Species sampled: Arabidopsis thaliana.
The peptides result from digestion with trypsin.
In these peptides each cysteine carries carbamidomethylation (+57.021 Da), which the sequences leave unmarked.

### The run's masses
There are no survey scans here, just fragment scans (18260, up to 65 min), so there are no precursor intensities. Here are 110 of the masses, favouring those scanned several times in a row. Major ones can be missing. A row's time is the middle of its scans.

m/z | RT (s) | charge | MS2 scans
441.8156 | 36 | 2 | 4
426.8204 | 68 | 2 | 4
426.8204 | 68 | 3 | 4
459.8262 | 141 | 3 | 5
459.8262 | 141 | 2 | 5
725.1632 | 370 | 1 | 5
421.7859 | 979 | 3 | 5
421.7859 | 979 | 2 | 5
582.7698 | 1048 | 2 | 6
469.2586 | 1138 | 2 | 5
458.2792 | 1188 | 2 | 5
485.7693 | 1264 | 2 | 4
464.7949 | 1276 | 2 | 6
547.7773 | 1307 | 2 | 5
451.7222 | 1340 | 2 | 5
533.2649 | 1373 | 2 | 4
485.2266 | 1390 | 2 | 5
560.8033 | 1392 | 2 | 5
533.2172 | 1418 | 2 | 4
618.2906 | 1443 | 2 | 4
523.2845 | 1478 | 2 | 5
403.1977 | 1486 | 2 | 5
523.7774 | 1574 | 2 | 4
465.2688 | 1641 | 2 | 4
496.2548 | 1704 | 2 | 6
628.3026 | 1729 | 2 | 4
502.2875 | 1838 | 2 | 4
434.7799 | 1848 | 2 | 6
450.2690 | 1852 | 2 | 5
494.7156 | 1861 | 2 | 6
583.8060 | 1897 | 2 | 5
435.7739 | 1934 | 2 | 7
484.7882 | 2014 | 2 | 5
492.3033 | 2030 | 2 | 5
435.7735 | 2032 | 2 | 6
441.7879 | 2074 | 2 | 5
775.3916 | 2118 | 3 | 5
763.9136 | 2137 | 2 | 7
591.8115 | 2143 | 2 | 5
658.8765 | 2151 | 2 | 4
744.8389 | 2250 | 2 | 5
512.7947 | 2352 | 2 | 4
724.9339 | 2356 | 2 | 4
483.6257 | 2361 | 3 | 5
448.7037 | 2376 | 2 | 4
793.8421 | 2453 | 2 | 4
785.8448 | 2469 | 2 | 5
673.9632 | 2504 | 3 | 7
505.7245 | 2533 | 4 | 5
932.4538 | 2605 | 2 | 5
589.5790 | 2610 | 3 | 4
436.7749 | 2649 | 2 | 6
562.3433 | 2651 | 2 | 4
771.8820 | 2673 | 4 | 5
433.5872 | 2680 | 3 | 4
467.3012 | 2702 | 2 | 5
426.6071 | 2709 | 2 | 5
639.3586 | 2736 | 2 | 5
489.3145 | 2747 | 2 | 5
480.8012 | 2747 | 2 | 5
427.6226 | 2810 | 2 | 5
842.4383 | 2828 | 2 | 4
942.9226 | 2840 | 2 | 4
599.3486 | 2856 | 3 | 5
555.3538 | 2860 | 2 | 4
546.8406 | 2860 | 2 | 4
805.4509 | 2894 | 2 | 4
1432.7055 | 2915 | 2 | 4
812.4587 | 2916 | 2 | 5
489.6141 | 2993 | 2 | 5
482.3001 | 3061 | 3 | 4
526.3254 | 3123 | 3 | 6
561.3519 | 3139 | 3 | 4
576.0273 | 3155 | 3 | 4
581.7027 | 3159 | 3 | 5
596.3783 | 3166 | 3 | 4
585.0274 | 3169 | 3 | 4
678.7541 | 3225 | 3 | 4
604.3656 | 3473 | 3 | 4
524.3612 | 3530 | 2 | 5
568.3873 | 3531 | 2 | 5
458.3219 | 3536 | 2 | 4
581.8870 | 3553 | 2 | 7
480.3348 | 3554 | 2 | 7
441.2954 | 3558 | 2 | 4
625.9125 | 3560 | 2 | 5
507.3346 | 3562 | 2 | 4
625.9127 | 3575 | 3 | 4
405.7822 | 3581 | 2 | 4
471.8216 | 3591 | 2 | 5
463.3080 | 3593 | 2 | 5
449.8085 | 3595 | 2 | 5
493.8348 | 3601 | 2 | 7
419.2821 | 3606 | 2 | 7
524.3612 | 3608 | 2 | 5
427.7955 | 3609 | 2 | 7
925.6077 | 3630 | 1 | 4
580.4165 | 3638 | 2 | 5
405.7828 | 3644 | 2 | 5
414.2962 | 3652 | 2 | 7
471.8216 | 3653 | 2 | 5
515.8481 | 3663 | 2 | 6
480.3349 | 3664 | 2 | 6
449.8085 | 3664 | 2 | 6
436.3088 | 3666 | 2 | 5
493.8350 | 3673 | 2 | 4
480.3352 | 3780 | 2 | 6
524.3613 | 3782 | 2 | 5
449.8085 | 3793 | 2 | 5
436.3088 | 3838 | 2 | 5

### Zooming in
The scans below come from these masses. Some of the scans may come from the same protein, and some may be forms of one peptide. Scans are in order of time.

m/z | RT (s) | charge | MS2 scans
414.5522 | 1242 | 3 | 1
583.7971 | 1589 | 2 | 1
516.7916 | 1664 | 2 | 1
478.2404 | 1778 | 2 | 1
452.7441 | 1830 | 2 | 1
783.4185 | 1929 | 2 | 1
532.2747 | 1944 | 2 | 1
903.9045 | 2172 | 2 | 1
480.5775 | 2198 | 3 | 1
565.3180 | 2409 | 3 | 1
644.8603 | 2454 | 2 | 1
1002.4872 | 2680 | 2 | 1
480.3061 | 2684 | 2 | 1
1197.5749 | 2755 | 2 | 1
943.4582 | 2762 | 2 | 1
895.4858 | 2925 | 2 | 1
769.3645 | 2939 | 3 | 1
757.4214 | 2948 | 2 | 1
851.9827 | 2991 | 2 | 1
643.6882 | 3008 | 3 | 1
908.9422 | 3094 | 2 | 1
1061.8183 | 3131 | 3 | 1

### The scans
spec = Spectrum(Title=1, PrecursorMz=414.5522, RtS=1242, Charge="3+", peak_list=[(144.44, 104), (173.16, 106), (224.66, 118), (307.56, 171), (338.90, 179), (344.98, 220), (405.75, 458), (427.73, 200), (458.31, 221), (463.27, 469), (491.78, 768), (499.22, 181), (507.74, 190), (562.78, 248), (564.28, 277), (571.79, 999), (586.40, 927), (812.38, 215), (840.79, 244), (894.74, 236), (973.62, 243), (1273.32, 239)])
Best candidate: VCGN(deam)SHGLIRK 0.99
Protein: Small ribosomal subunit protein uS14z/uS14y/uS14x (RPS29A, Q680P8)
Fragment assignments: 405.75 is y7^2; 463.27 is y8^2; 491.78 is y9^2; 562.78 is y10-H2O^2; 571.79 is y10^2; 586.40 is y5

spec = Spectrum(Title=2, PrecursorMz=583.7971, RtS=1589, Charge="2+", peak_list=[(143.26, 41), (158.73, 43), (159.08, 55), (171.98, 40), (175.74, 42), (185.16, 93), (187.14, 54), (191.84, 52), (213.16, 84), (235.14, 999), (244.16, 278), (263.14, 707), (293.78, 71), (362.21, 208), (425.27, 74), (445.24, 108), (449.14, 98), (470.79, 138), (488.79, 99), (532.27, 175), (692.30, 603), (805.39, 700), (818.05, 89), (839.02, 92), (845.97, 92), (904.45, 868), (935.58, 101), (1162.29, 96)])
Best candidate: VYVICSSNPK 0.99
Protein: Ribosomal protein (At5g20180, A0A384LN24)
Fragment assignments: 185.16 is VI-CO internal; 213.16 is VI internal; 235.14 is a2; 244.16 is y2; 263.14 is b2; 362.21 is b3; 445.24 is y4; 449.14 is CSSN internal; 532.27 is y5; 692.30 is y6; 805.39 is y7; 904.45 is y8

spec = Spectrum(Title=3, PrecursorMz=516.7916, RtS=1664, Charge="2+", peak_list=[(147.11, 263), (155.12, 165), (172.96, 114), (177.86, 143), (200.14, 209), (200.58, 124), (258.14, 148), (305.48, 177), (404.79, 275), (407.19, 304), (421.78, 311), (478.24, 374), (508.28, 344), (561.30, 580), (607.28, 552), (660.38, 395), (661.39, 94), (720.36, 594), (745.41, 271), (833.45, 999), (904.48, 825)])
Best candidate: KALIEAMEK 0.99
Protein: Large ribosomal subunit protein eL14y (RPL14B, Q9T043)
Fragment assignments: 147.11 is y1; 200.14 is b2; 258.14 is y2-H2O; 407.19 is y3; 478.24 is y4; 508.28 is precursor-NH3^2; 607.28 is y5; 720.36 is y6; 833.45 is y7; 904.48 is y8

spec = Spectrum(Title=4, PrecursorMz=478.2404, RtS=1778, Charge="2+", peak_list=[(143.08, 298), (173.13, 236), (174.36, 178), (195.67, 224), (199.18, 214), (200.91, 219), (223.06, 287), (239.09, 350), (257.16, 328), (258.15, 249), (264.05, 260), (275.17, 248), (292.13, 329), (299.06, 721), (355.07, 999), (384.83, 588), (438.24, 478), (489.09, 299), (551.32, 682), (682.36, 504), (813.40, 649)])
Best candidate: AAMMLYQK 0.99
Protein: RNA exonuclease 4 (At3g15080, Q8LAA0)
Fragment assignments: 143.08 is b2; 257.16 is y2-H2O; 258.15 is y2-NH3; 275.17 is y2; 438.24 is y3; 551.32 is y4; 682.36 is y5; 813.40 is y6

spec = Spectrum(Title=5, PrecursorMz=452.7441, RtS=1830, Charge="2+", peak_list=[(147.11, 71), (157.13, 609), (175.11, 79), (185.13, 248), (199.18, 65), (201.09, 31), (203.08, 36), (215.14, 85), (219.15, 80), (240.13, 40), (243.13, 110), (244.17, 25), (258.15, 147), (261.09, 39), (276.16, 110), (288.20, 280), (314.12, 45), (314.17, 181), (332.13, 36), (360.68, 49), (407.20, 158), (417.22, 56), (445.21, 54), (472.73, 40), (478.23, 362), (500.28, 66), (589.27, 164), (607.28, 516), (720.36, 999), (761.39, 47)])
Compared with scan 3, this peptide measures about 128.10 Da lighter. The peaks in common include that scan's y1, y3, y4, y5 and y6.
Best candidate: ALIEAMEK 0.99
Protein: Large ribosomal subunit protein eL14y (RPL14B, Q9T043)
Fragment assignments: 147.11 is y1; 157.13 is a2; 185.13 is b2; 201.09 is EA internal; 203.08 is AM internal; 215.14 is IE-CO internal; 243.13 is IE internal; 258.15 is y2-H2O; 261.09 is ME internal; 276.16 is y2; 314.12 is EAM-H2O internal; 314.17 is IEA internal; 332.13 is EAM internal; 360.68 is y6^2; 407.20 is y3; 417.22 is y7^2; 445.21 is IEAM internal; 478.23 is y4; 589.27 is y5-H2O; 607.28 is y5; 720.36 is y6

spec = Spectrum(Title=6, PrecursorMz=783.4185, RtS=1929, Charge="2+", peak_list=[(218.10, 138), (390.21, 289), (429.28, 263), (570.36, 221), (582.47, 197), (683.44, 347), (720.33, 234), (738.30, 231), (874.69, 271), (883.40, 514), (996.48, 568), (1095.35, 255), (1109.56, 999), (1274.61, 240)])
Best candidate: KGSAILIYSQDQSR 0.90
Protein: DEAD-box ATP-dependent RNA helicase 53, mitochondrial (RH53, Q9LUW5)
Fragment assignments: 390.21 is y3; 570.36 is b6; 683.44 is b7; 720.33 is y6; 883.40 is y7; 996.48 is y8; 1109.56 is y9

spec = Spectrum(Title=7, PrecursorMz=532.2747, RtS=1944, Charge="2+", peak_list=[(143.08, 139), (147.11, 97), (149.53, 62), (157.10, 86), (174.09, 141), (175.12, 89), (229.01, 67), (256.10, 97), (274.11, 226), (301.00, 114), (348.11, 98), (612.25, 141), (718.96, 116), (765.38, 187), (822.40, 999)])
Best candidate: AAVGGDDAFLK 0.90
Protein: Transcription initiation factor TFIID subunit 4b (TAF4B, F4K4L7)
Fragment assignments: 143.08 is b2; 147.11 is y1; 157.10 is VG internal; 765.38 is y7; 822.40 is y8

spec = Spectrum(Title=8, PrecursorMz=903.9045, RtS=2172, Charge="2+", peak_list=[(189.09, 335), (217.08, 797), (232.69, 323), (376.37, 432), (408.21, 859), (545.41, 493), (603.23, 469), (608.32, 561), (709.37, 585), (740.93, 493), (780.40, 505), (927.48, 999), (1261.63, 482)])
Best candidate: SEVDDGNYFATTVSSSK 0.99
Protein: Phragmoplastin interacting protein 1 (PHIP1, Q9M3B8)
Fragment assignments: 189.09 is a2; 217.08 is b2; 408.21 is y4; 603.23 is b6; 608.32 is y6; 709.37 is y7; 780.40 is y8; 927.48 is y9

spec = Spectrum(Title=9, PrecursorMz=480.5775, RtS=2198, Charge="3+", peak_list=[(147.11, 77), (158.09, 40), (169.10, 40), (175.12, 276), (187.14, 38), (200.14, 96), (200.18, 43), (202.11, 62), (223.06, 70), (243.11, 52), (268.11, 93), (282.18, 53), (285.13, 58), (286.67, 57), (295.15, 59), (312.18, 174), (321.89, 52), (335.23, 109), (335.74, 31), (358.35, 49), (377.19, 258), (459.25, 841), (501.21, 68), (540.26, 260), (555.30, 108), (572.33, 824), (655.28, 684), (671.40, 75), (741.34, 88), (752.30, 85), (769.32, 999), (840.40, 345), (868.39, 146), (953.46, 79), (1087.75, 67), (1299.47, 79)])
Best candidate: RGYYDNVLFHR 0.99
Protein: Peptidyl-prolyl cis-trans isomerase CYP18-2 (CYP18-2, Q9SIH1)
Fragment assignments: 158.09 is y1-NH3; 175.12 is y1; 285.13 is FH internal; 286.67 is y4^2; 295.15 is y2-NH3; 312.18 is y2; 377.19 is b3; 459.25 is y3; 540.26 is b4; 555.30 is y4-NH3; 572.33 is y4; 655.28 is b5; 671.40 is y5; 752.30 is b6-NH3; 769.32 is b6; 840.40 is a7; 868.39 is b7

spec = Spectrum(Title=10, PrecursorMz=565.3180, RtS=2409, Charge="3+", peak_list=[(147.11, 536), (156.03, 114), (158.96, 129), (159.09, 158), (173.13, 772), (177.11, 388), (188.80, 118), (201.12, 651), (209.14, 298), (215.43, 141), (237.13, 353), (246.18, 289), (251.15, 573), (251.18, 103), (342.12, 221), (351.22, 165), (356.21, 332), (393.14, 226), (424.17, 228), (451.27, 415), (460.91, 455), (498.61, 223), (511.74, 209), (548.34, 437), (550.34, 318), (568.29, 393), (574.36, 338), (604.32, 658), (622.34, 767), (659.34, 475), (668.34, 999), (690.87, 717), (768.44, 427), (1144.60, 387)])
Best candidate: SLLHVAASFGHSQIVK 0.99
Protein: Putative ankyrin (At2g03430, Q9ZQ79)
Fragment assignments: 147.11 is y1; 173.13 is a2; 201.12 is b2; 209.14 is HV-CO internal; 237.13 is HV internal; 246.18 is y2; 251.15 is LH internal; 356.21 is y6^2; 451.27 is b4; 460.91 is y13^3; 498.61 is y14^3; 550.34 is b5; 574.36 is y5; 604.32 is b12^2; 622.34 is y12^2; 659.34 is b13-H2O^2; 668.34 is b13^2; 690.87 is y13^2; 768.44 is y7; 1144.60 is y11

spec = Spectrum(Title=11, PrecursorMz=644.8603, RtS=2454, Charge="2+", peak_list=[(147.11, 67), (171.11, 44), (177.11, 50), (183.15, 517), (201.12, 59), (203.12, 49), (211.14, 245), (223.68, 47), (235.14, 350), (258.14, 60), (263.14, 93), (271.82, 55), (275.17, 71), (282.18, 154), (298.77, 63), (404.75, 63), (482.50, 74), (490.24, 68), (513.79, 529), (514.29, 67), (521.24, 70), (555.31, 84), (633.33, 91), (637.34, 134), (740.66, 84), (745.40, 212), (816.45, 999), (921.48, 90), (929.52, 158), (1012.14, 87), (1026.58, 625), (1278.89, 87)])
Best candidate: YVPIAVLEEQK 0.99
Protein: Golgin family A protein (C24_LOCUS18854, A0A5S9XV91)
Fragment assignments: 147.11 is y1; 171.11 is AV internal; 183.15 is PI-CO internal; 211.14 is PI internal; 235.14 is a2; 258.14 is y2-NH3; 263.14 is b2; 275.17 is y2; 282.18 is PIA internal; 513.79 is y9^2; 745.40 is y6; 816.45 is y7; 929.52 is y8; 1026.58 is y9

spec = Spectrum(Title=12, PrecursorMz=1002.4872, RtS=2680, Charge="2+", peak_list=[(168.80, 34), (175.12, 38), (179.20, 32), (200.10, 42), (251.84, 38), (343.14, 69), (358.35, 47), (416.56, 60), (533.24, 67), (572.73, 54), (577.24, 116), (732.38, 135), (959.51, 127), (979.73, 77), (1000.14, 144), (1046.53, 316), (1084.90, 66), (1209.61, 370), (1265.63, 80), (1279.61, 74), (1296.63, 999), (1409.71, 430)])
Best candidate: AAGMTYISYSNICANIVR 0.90
Protein: ATP synthase subunit epsilon, mitochondrial (At1g51650, Q96253)
Fragment assignments: 175.12 is y1; 200.10 is b3; 577.24 is b6-H2O; 732.38 is y6; 959.51 is y8; 1046.53 is y9; 1209.61 is y10; 1279.61 is y11-NH3; 1296.63 is y11; 1409.71 is y12

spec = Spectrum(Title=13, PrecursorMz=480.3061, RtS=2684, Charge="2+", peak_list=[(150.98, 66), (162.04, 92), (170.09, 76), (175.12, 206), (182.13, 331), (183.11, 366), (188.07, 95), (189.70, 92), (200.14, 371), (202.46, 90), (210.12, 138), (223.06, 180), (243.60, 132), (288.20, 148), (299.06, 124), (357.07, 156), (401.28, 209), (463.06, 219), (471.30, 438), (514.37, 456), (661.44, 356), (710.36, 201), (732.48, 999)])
Best candidate: QVAFLLIR 0.99
Protein: Putative ankyrin (At2g03430, Q9ZQ79)
Fragment assignments: 175.12 is y1; 200.14 is a2; 210.12 is b2-H2O; 288.20 is y2; 401.28 is y3; 471.30 is precursor-H2O^2; 514.37 is y4; 661.44 is y5; 732.48 is y6

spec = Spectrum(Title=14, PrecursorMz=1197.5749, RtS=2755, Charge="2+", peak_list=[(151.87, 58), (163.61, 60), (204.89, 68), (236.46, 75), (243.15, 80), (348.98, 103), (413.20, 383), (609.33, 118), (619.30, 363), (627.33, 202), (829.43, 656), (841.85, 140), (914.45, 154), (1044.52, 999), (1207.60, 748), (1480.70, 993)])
Best candidate: ESAPSLDTICLYGGTPIGQQMR 0.60 or other 0.40
Protein: DEAD-box ATP-dependent RNA helicase 53, mitochondrial (RH53, Q9LUW5) (or a close relative), if the peptide is right
Fragment assignments: 413.20 is PSLD internal; 619.30 is y5; 627.33 is PSLDTI internal; 829.43 is y7; 914.45 is b9; 1044.52 is y10; 1207.60 is y11; 1480.70 is y13

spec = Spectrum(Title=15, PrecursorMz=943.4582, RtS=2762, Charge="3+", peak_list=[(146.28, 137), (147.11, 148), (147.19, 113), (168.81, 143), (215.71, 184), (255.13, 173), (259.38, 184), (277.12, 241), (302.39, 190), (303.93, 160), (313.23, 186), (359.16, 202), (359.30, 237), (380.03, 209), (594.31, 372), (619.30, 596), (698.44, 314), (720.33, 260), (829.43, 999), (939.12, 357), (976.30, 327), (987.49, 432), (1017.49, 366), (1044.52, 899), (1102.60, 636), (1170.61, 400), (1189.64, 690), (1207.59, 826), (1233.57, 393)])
Best candidate: EFRESAPSLDTICLYGGTPIGQQMR via the M+2 peak 0.90
Protein: DEAD-box ATP-dependent RNA helicase 53, mitochondrial (RH53, Q9LUW5) (or a close relative)
Fragment assignments: 277.12 is b2; 619.30 is y5; 720.33 is b6; 829.43 is y7; 987.49 is y9; 1017.49 is b9; 1044.52 is y10; 1207.59 is y11; 1233.57 is b11

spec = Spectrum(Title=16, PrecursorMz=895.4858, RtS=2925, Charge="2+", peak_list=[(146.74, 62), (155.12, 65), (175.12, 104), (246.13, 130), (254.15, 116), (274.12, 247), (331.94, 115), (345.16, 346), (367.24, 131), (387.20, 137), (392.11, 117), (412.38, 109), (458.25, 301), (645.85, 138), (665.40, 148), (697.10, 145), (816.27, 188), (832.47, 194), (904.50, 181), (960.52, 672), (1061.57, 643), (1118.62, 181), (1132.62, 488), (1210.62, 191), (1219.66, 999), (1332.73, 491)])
Best candidate: AICILSATGAVTNVMLR 0.99
Protein: AT-hook motif nuclear-localized protein 13 (AHL13, Q940I0)
Fragment assignments: 175.12 is y1; 246.13 is IC-CO internal; 274.12 is IC internal; 345.16 is b3; 458.25 is b4; 832.47 is y7; 960.52 is y9; 1061.57 is y10; 1132.62 is y11; 1219.66 is y12; 1332.73 is y13

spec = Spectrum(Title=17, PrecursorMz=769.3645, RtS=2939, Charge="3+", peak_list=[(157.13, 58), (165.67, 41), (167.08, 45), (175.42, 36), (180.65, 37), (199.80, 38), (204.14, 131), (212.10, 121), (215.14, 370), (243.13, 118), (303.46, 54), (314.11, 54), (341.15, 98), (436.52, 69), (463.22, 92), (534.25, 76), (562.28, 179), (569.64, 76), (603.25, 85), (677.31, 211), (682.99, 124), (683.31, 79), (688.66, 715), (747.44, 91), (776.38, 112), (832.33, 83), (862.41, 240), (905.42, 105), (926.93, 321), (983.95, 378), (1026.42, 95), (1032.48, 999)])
Best candidate: LEPNEFDEWIKEVDVGSDGK 0.99
Protein: Probable calcium-binding protein CML13 (CML13, Q94AZ4)
Fragment assignments: 204.14 is y2; 212.10 is PN internal; 215.14 is a2; 243.13 is b2; 341.15 is EPN internal; 463.22 is y5; 562.28 is y6; 603.25 is PNEFD internal; 677.31 is y7; 688.66 is y18^3; 776.38 is y8; 862.41 is y15^2; 905.42 is y9; 926.93 is y16^2; 983.95 is y17^2; 1032.48 is y18^2

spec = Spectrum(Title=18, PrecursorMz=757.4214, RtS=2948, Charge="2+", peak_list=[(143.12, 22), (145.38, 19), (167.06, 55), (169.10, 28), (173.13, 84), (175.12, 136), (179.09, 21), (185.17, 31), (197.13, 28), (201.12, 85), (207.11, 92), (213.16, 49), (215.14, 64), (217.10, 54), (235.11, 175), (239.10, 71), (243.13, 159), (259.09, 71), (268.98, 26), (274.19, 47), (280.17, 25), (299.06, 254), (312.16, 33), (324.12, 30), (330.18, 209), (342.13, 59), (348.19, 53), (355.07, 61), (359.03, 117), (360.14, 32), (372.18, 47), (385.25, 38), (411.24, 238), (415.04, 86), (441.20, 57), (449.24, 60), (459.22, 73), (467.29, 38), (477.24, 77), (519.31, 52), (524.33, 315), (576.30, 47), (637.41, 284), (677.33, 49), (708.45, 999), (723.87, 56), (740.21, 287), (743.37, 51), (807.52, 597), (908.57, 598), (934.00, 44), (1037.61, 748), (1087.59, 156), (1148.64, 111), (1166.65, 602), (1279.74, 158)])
Best candidate: FSLEETVAILHVR 0.99
Protein: hypothetical protein (AT9943_LOCUS9383, A0A7G2EKA0)
Fragment assignments: 173.13 is SL-CO internal; 175.12 is y1; 201.12 is SL internal; 207.11 is a2; 215.14 is LE-CO internal; 217.10 is b2-H2O; 235.11 is b2; 243.13 is LE internal; 259.09 is EE internal; 274.19 is y2; 330.18 is b3-H2O; 348.19 is b3; 372.18 is LEE internal; 411.24 is y3; 449.24 is a4; 477.24 is b4; 519.31 is y9^2; 524.33 is y4; 637.41 is y5; 708.45 is y6; 807.52 is y7; 908.57 is y8; 1037.61 is y9; 1148.64 is y10-H2O; 1166.65 is y10; 1279.74 is y11

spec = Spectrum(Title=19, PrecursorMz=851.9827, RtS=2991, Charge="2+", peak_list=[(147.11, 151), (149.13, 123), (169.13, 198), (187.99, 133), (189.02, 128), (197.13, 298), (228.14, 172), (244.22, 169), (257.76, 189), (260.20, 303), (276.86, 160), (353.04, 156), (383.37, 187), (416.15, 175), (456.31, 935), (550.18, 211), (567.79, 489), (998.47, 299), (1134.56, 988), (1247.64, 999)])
Best candidate: RFAGLSEIMEIPVLK 0.90
Protein: Large ribosomal subunit protein bL31c (RPL31, Q9FWS4)
Fragment assignments: 147.11 is y1; 169.13 is PV-CO internal; 197.13 is PV internal; 260.20 is y2; 456.31 is y4; 567.79 is b10^2; 1134.56 is b10; 1247.64 is b11

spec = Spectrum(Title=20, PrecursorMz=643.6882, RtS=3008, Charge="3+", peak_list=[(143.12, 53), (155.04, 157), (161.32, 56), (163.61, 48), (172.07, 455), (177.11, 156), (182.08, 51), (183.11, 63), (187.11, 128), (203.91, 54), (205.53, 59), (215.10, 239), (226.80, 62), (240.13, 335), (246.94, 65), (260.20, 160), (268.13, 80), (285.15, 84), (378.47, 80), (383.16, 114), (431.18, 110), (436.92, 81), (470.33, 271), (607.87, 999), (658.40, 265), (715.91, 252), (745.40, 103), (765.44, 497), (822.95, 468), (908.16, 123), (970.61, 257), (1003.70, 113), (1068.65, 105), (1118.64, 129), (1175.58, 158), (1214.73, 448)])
Best candidate: GNIDVDTPFGAMKLPIIK 0.99
Protein: hypothetical protein (AT9943_LOCUS9383, A0A7G2EKA0)
Fragment assignments: 155.04 is b2-NH3; 172.07 is b2; 187.11 is DV-CO internal; 215.10 is DV internal; 260.20 is y2; 268.13 is b3-NH3; 285.15 is b3; 383.16 is b4-NH3; 431.18 is DVDT internal; 470.33 is y4; 607.87 is y11^2; 658.40 is y12^2; 715.91 is y13^2; 765.44 is y14^2; 822.95 is y15^2; 970.61 is y9; 1214.73 is y11

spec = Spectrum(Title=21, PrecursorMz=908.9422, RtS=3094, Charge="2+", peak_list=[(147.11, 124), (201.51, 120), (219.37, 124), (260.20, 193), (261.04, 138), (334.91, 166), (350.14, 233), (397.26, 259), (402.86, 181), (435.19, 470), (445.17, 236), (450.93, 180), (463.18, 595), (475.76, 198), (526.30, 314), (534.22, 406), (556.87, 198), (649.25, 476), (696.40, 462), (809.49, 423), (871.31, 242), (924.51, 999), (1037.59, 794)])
Best candidate: (pyro)-QTSYADMLDLAVEHIK 0.99
Protein: Transcription factor bHLH129 (BHLH129, Q9ZW81)
Fragment assignments: 147.11 is y1; 260.20 is y2; 350.14 is YAD internal; 397.26 is y3; 435.19 is a4; 445.17 is b4-H2O; 463.18 is b4; 526.30 is y4; 534.22 is b5; 649.25 is b6; 696.40 is y6; 809.49 is y7; 924.51 is y8; 1037.59 is y9

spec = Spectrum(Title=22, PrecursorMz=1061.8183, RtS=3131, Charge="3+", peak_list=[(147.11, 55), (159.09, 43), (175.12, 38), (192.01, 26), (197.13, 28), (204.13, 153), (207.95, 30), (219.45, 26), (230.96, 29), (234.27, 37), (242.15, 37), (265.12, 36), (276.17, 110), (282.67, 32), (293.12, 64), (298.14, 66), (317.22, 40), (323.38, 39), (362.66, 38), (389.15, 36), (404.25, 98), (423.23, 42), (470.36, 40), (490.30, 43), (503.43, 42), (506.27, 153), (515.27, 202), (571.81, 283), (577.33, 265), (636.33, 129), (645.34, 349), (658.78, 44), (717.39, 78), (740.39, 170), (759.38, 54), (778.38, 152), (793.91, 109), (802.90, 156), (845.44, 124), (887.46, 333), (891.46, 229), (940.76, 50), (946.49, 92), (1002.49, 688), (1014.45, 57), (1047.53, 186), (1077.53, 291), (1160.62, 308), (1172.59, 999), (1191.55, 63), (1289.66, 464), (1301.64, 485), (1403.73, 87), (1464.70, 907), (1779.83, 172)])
Best candidate: LQNMNDFDLGLNDLDCEVWLCDVSIGK 0.90
Protein: hypothetical protein (AT9943_LOCUS9383, A0A7G2EKA0)
Fragment assignments: 147.11 is y1; 159.09 is imm(W); 204.13 is y2; 242.15 is b2; 317.22 is y3; 404.25 is y4; 778.38 is y7; 891.46 is y8; 1077.53 is y9
Apparently also in the isolation window: RTLSSTAQTTIEIDSLYEGIDFYSTITR [z=3] - 175.12 is y1; 276.17 is y2; 490.30 is y4; 717.39 is b7; 740.39 is y6; 845.44 is b8; 887.46 is y7; 946.49 is b9; 1002.49 is y8; 1160.62 is b11; 1172.59 is y10; 1289.66 is b12; 1301.64 is y11; 1464.70 is y12

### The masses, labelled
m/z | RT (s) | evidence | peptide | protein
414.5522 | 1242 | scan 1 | VCGN(deam)SHGLIRK | RPS29A
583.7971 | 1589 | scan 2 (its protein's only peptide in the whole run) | VYVICSSNPK | Ribosomal protein (A0A384LN24) (rests on one peptide)
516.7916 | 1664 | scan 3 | KALIEAMEK | RPL14B
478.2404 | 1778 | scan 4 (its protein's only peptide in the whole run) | AAMMLYQK | RNA exonuclease 4 (Q8LAA0) (rests on one peptide)
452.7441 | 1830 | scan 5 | ALIEAMEK | RPL14B
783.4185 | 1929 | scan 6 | KGSAILIYSQDQSR | RH53
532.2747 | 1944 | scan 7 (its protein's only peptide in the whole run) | AAVGGDDAFLK | TAF4B (rests on one peptide)
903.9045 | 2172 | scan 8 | SEVDDGNYFATTVSSSK | PHIP1
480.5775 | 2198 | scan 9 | RGYYDNVLFHR | CYP18-2
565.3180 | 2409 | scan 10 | SLLHVAASFGHSQIVK | Putative ankyrin (Q9ZQ79)
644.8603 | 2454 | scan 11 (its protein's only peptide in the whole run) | YVPIAVLEEQK | Golgin family A protein (A0A5S9XV91) (rests on one peptide)
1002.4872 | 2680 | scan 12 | AAGMTYISYSNICANIVR | At1g51650
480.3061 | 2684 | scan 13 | QVAFLLIR | Putative ankyrin (Q9ZQ79)
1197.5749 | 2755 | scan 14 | ESAPSLDTICLYGGTPIGQQMR (uncertain) | RH53 (or a close relative), if the peptide is right
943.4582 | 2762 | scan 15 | EFRESAPSLDTICLYGGTPIGQQMR via the M+2 peak | RH53 (or a close relative)
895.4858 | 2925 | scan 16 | AICILSATGAVTNVMLR | AHL13
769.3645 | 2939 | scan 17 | LEPNEFDEWIKEVDVGSDGK | CML13
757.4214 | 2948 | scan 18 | FSLEETVAILHVR | hypothetical protein (A0A7G2EKA0)
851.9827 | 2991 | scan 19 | RFAGLSEIMEIPVLK | RPL31
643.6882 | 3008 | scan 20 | GNIDVDTPFGAMKLPIIK | hypothetical protein (A0A7G2EKA0)
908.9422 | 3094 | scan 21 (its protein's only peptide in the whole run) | (pyro)-QTSYADMLDLAVEHIK | BHLH129 (rests on one peptide)
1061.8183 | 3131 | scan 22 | LQNMNDFDLGLNDLDCEVWLCDVSIGK | hypothetical protein (A0A7G2EKA0)

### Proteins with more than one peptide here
- Scans 3 and 5: 2 peptides of Large ribosomal subunit protein eL14y (RPL14B, Q9T043). These scans cover residues 69-77 of its 134 residues.
- Scans 6 and 15: 2 peptides of DEAD-box ATP-dependent RNA helicase 53, mitochondrial (RH53, Q9LUW5). These scans cover residues 197-221 and 445-458 of its 616 residues. 1 of the peptides could also come from a close relative. Scan 14 may belong here too.
- Scans 10 and 13: 2 peptides of Putative ankyrin (At2g03430, Q9ZQ79). These scans cover residues 49-64 and 203-210 of its 247 residues.
- Scans 18, 20 and 22: 3 peptides of hypothetical protein (AT9943_LOCUS9383, A0A7G2EKA0). These scans cover residues 204-243 and 290-307 of its 335 residues.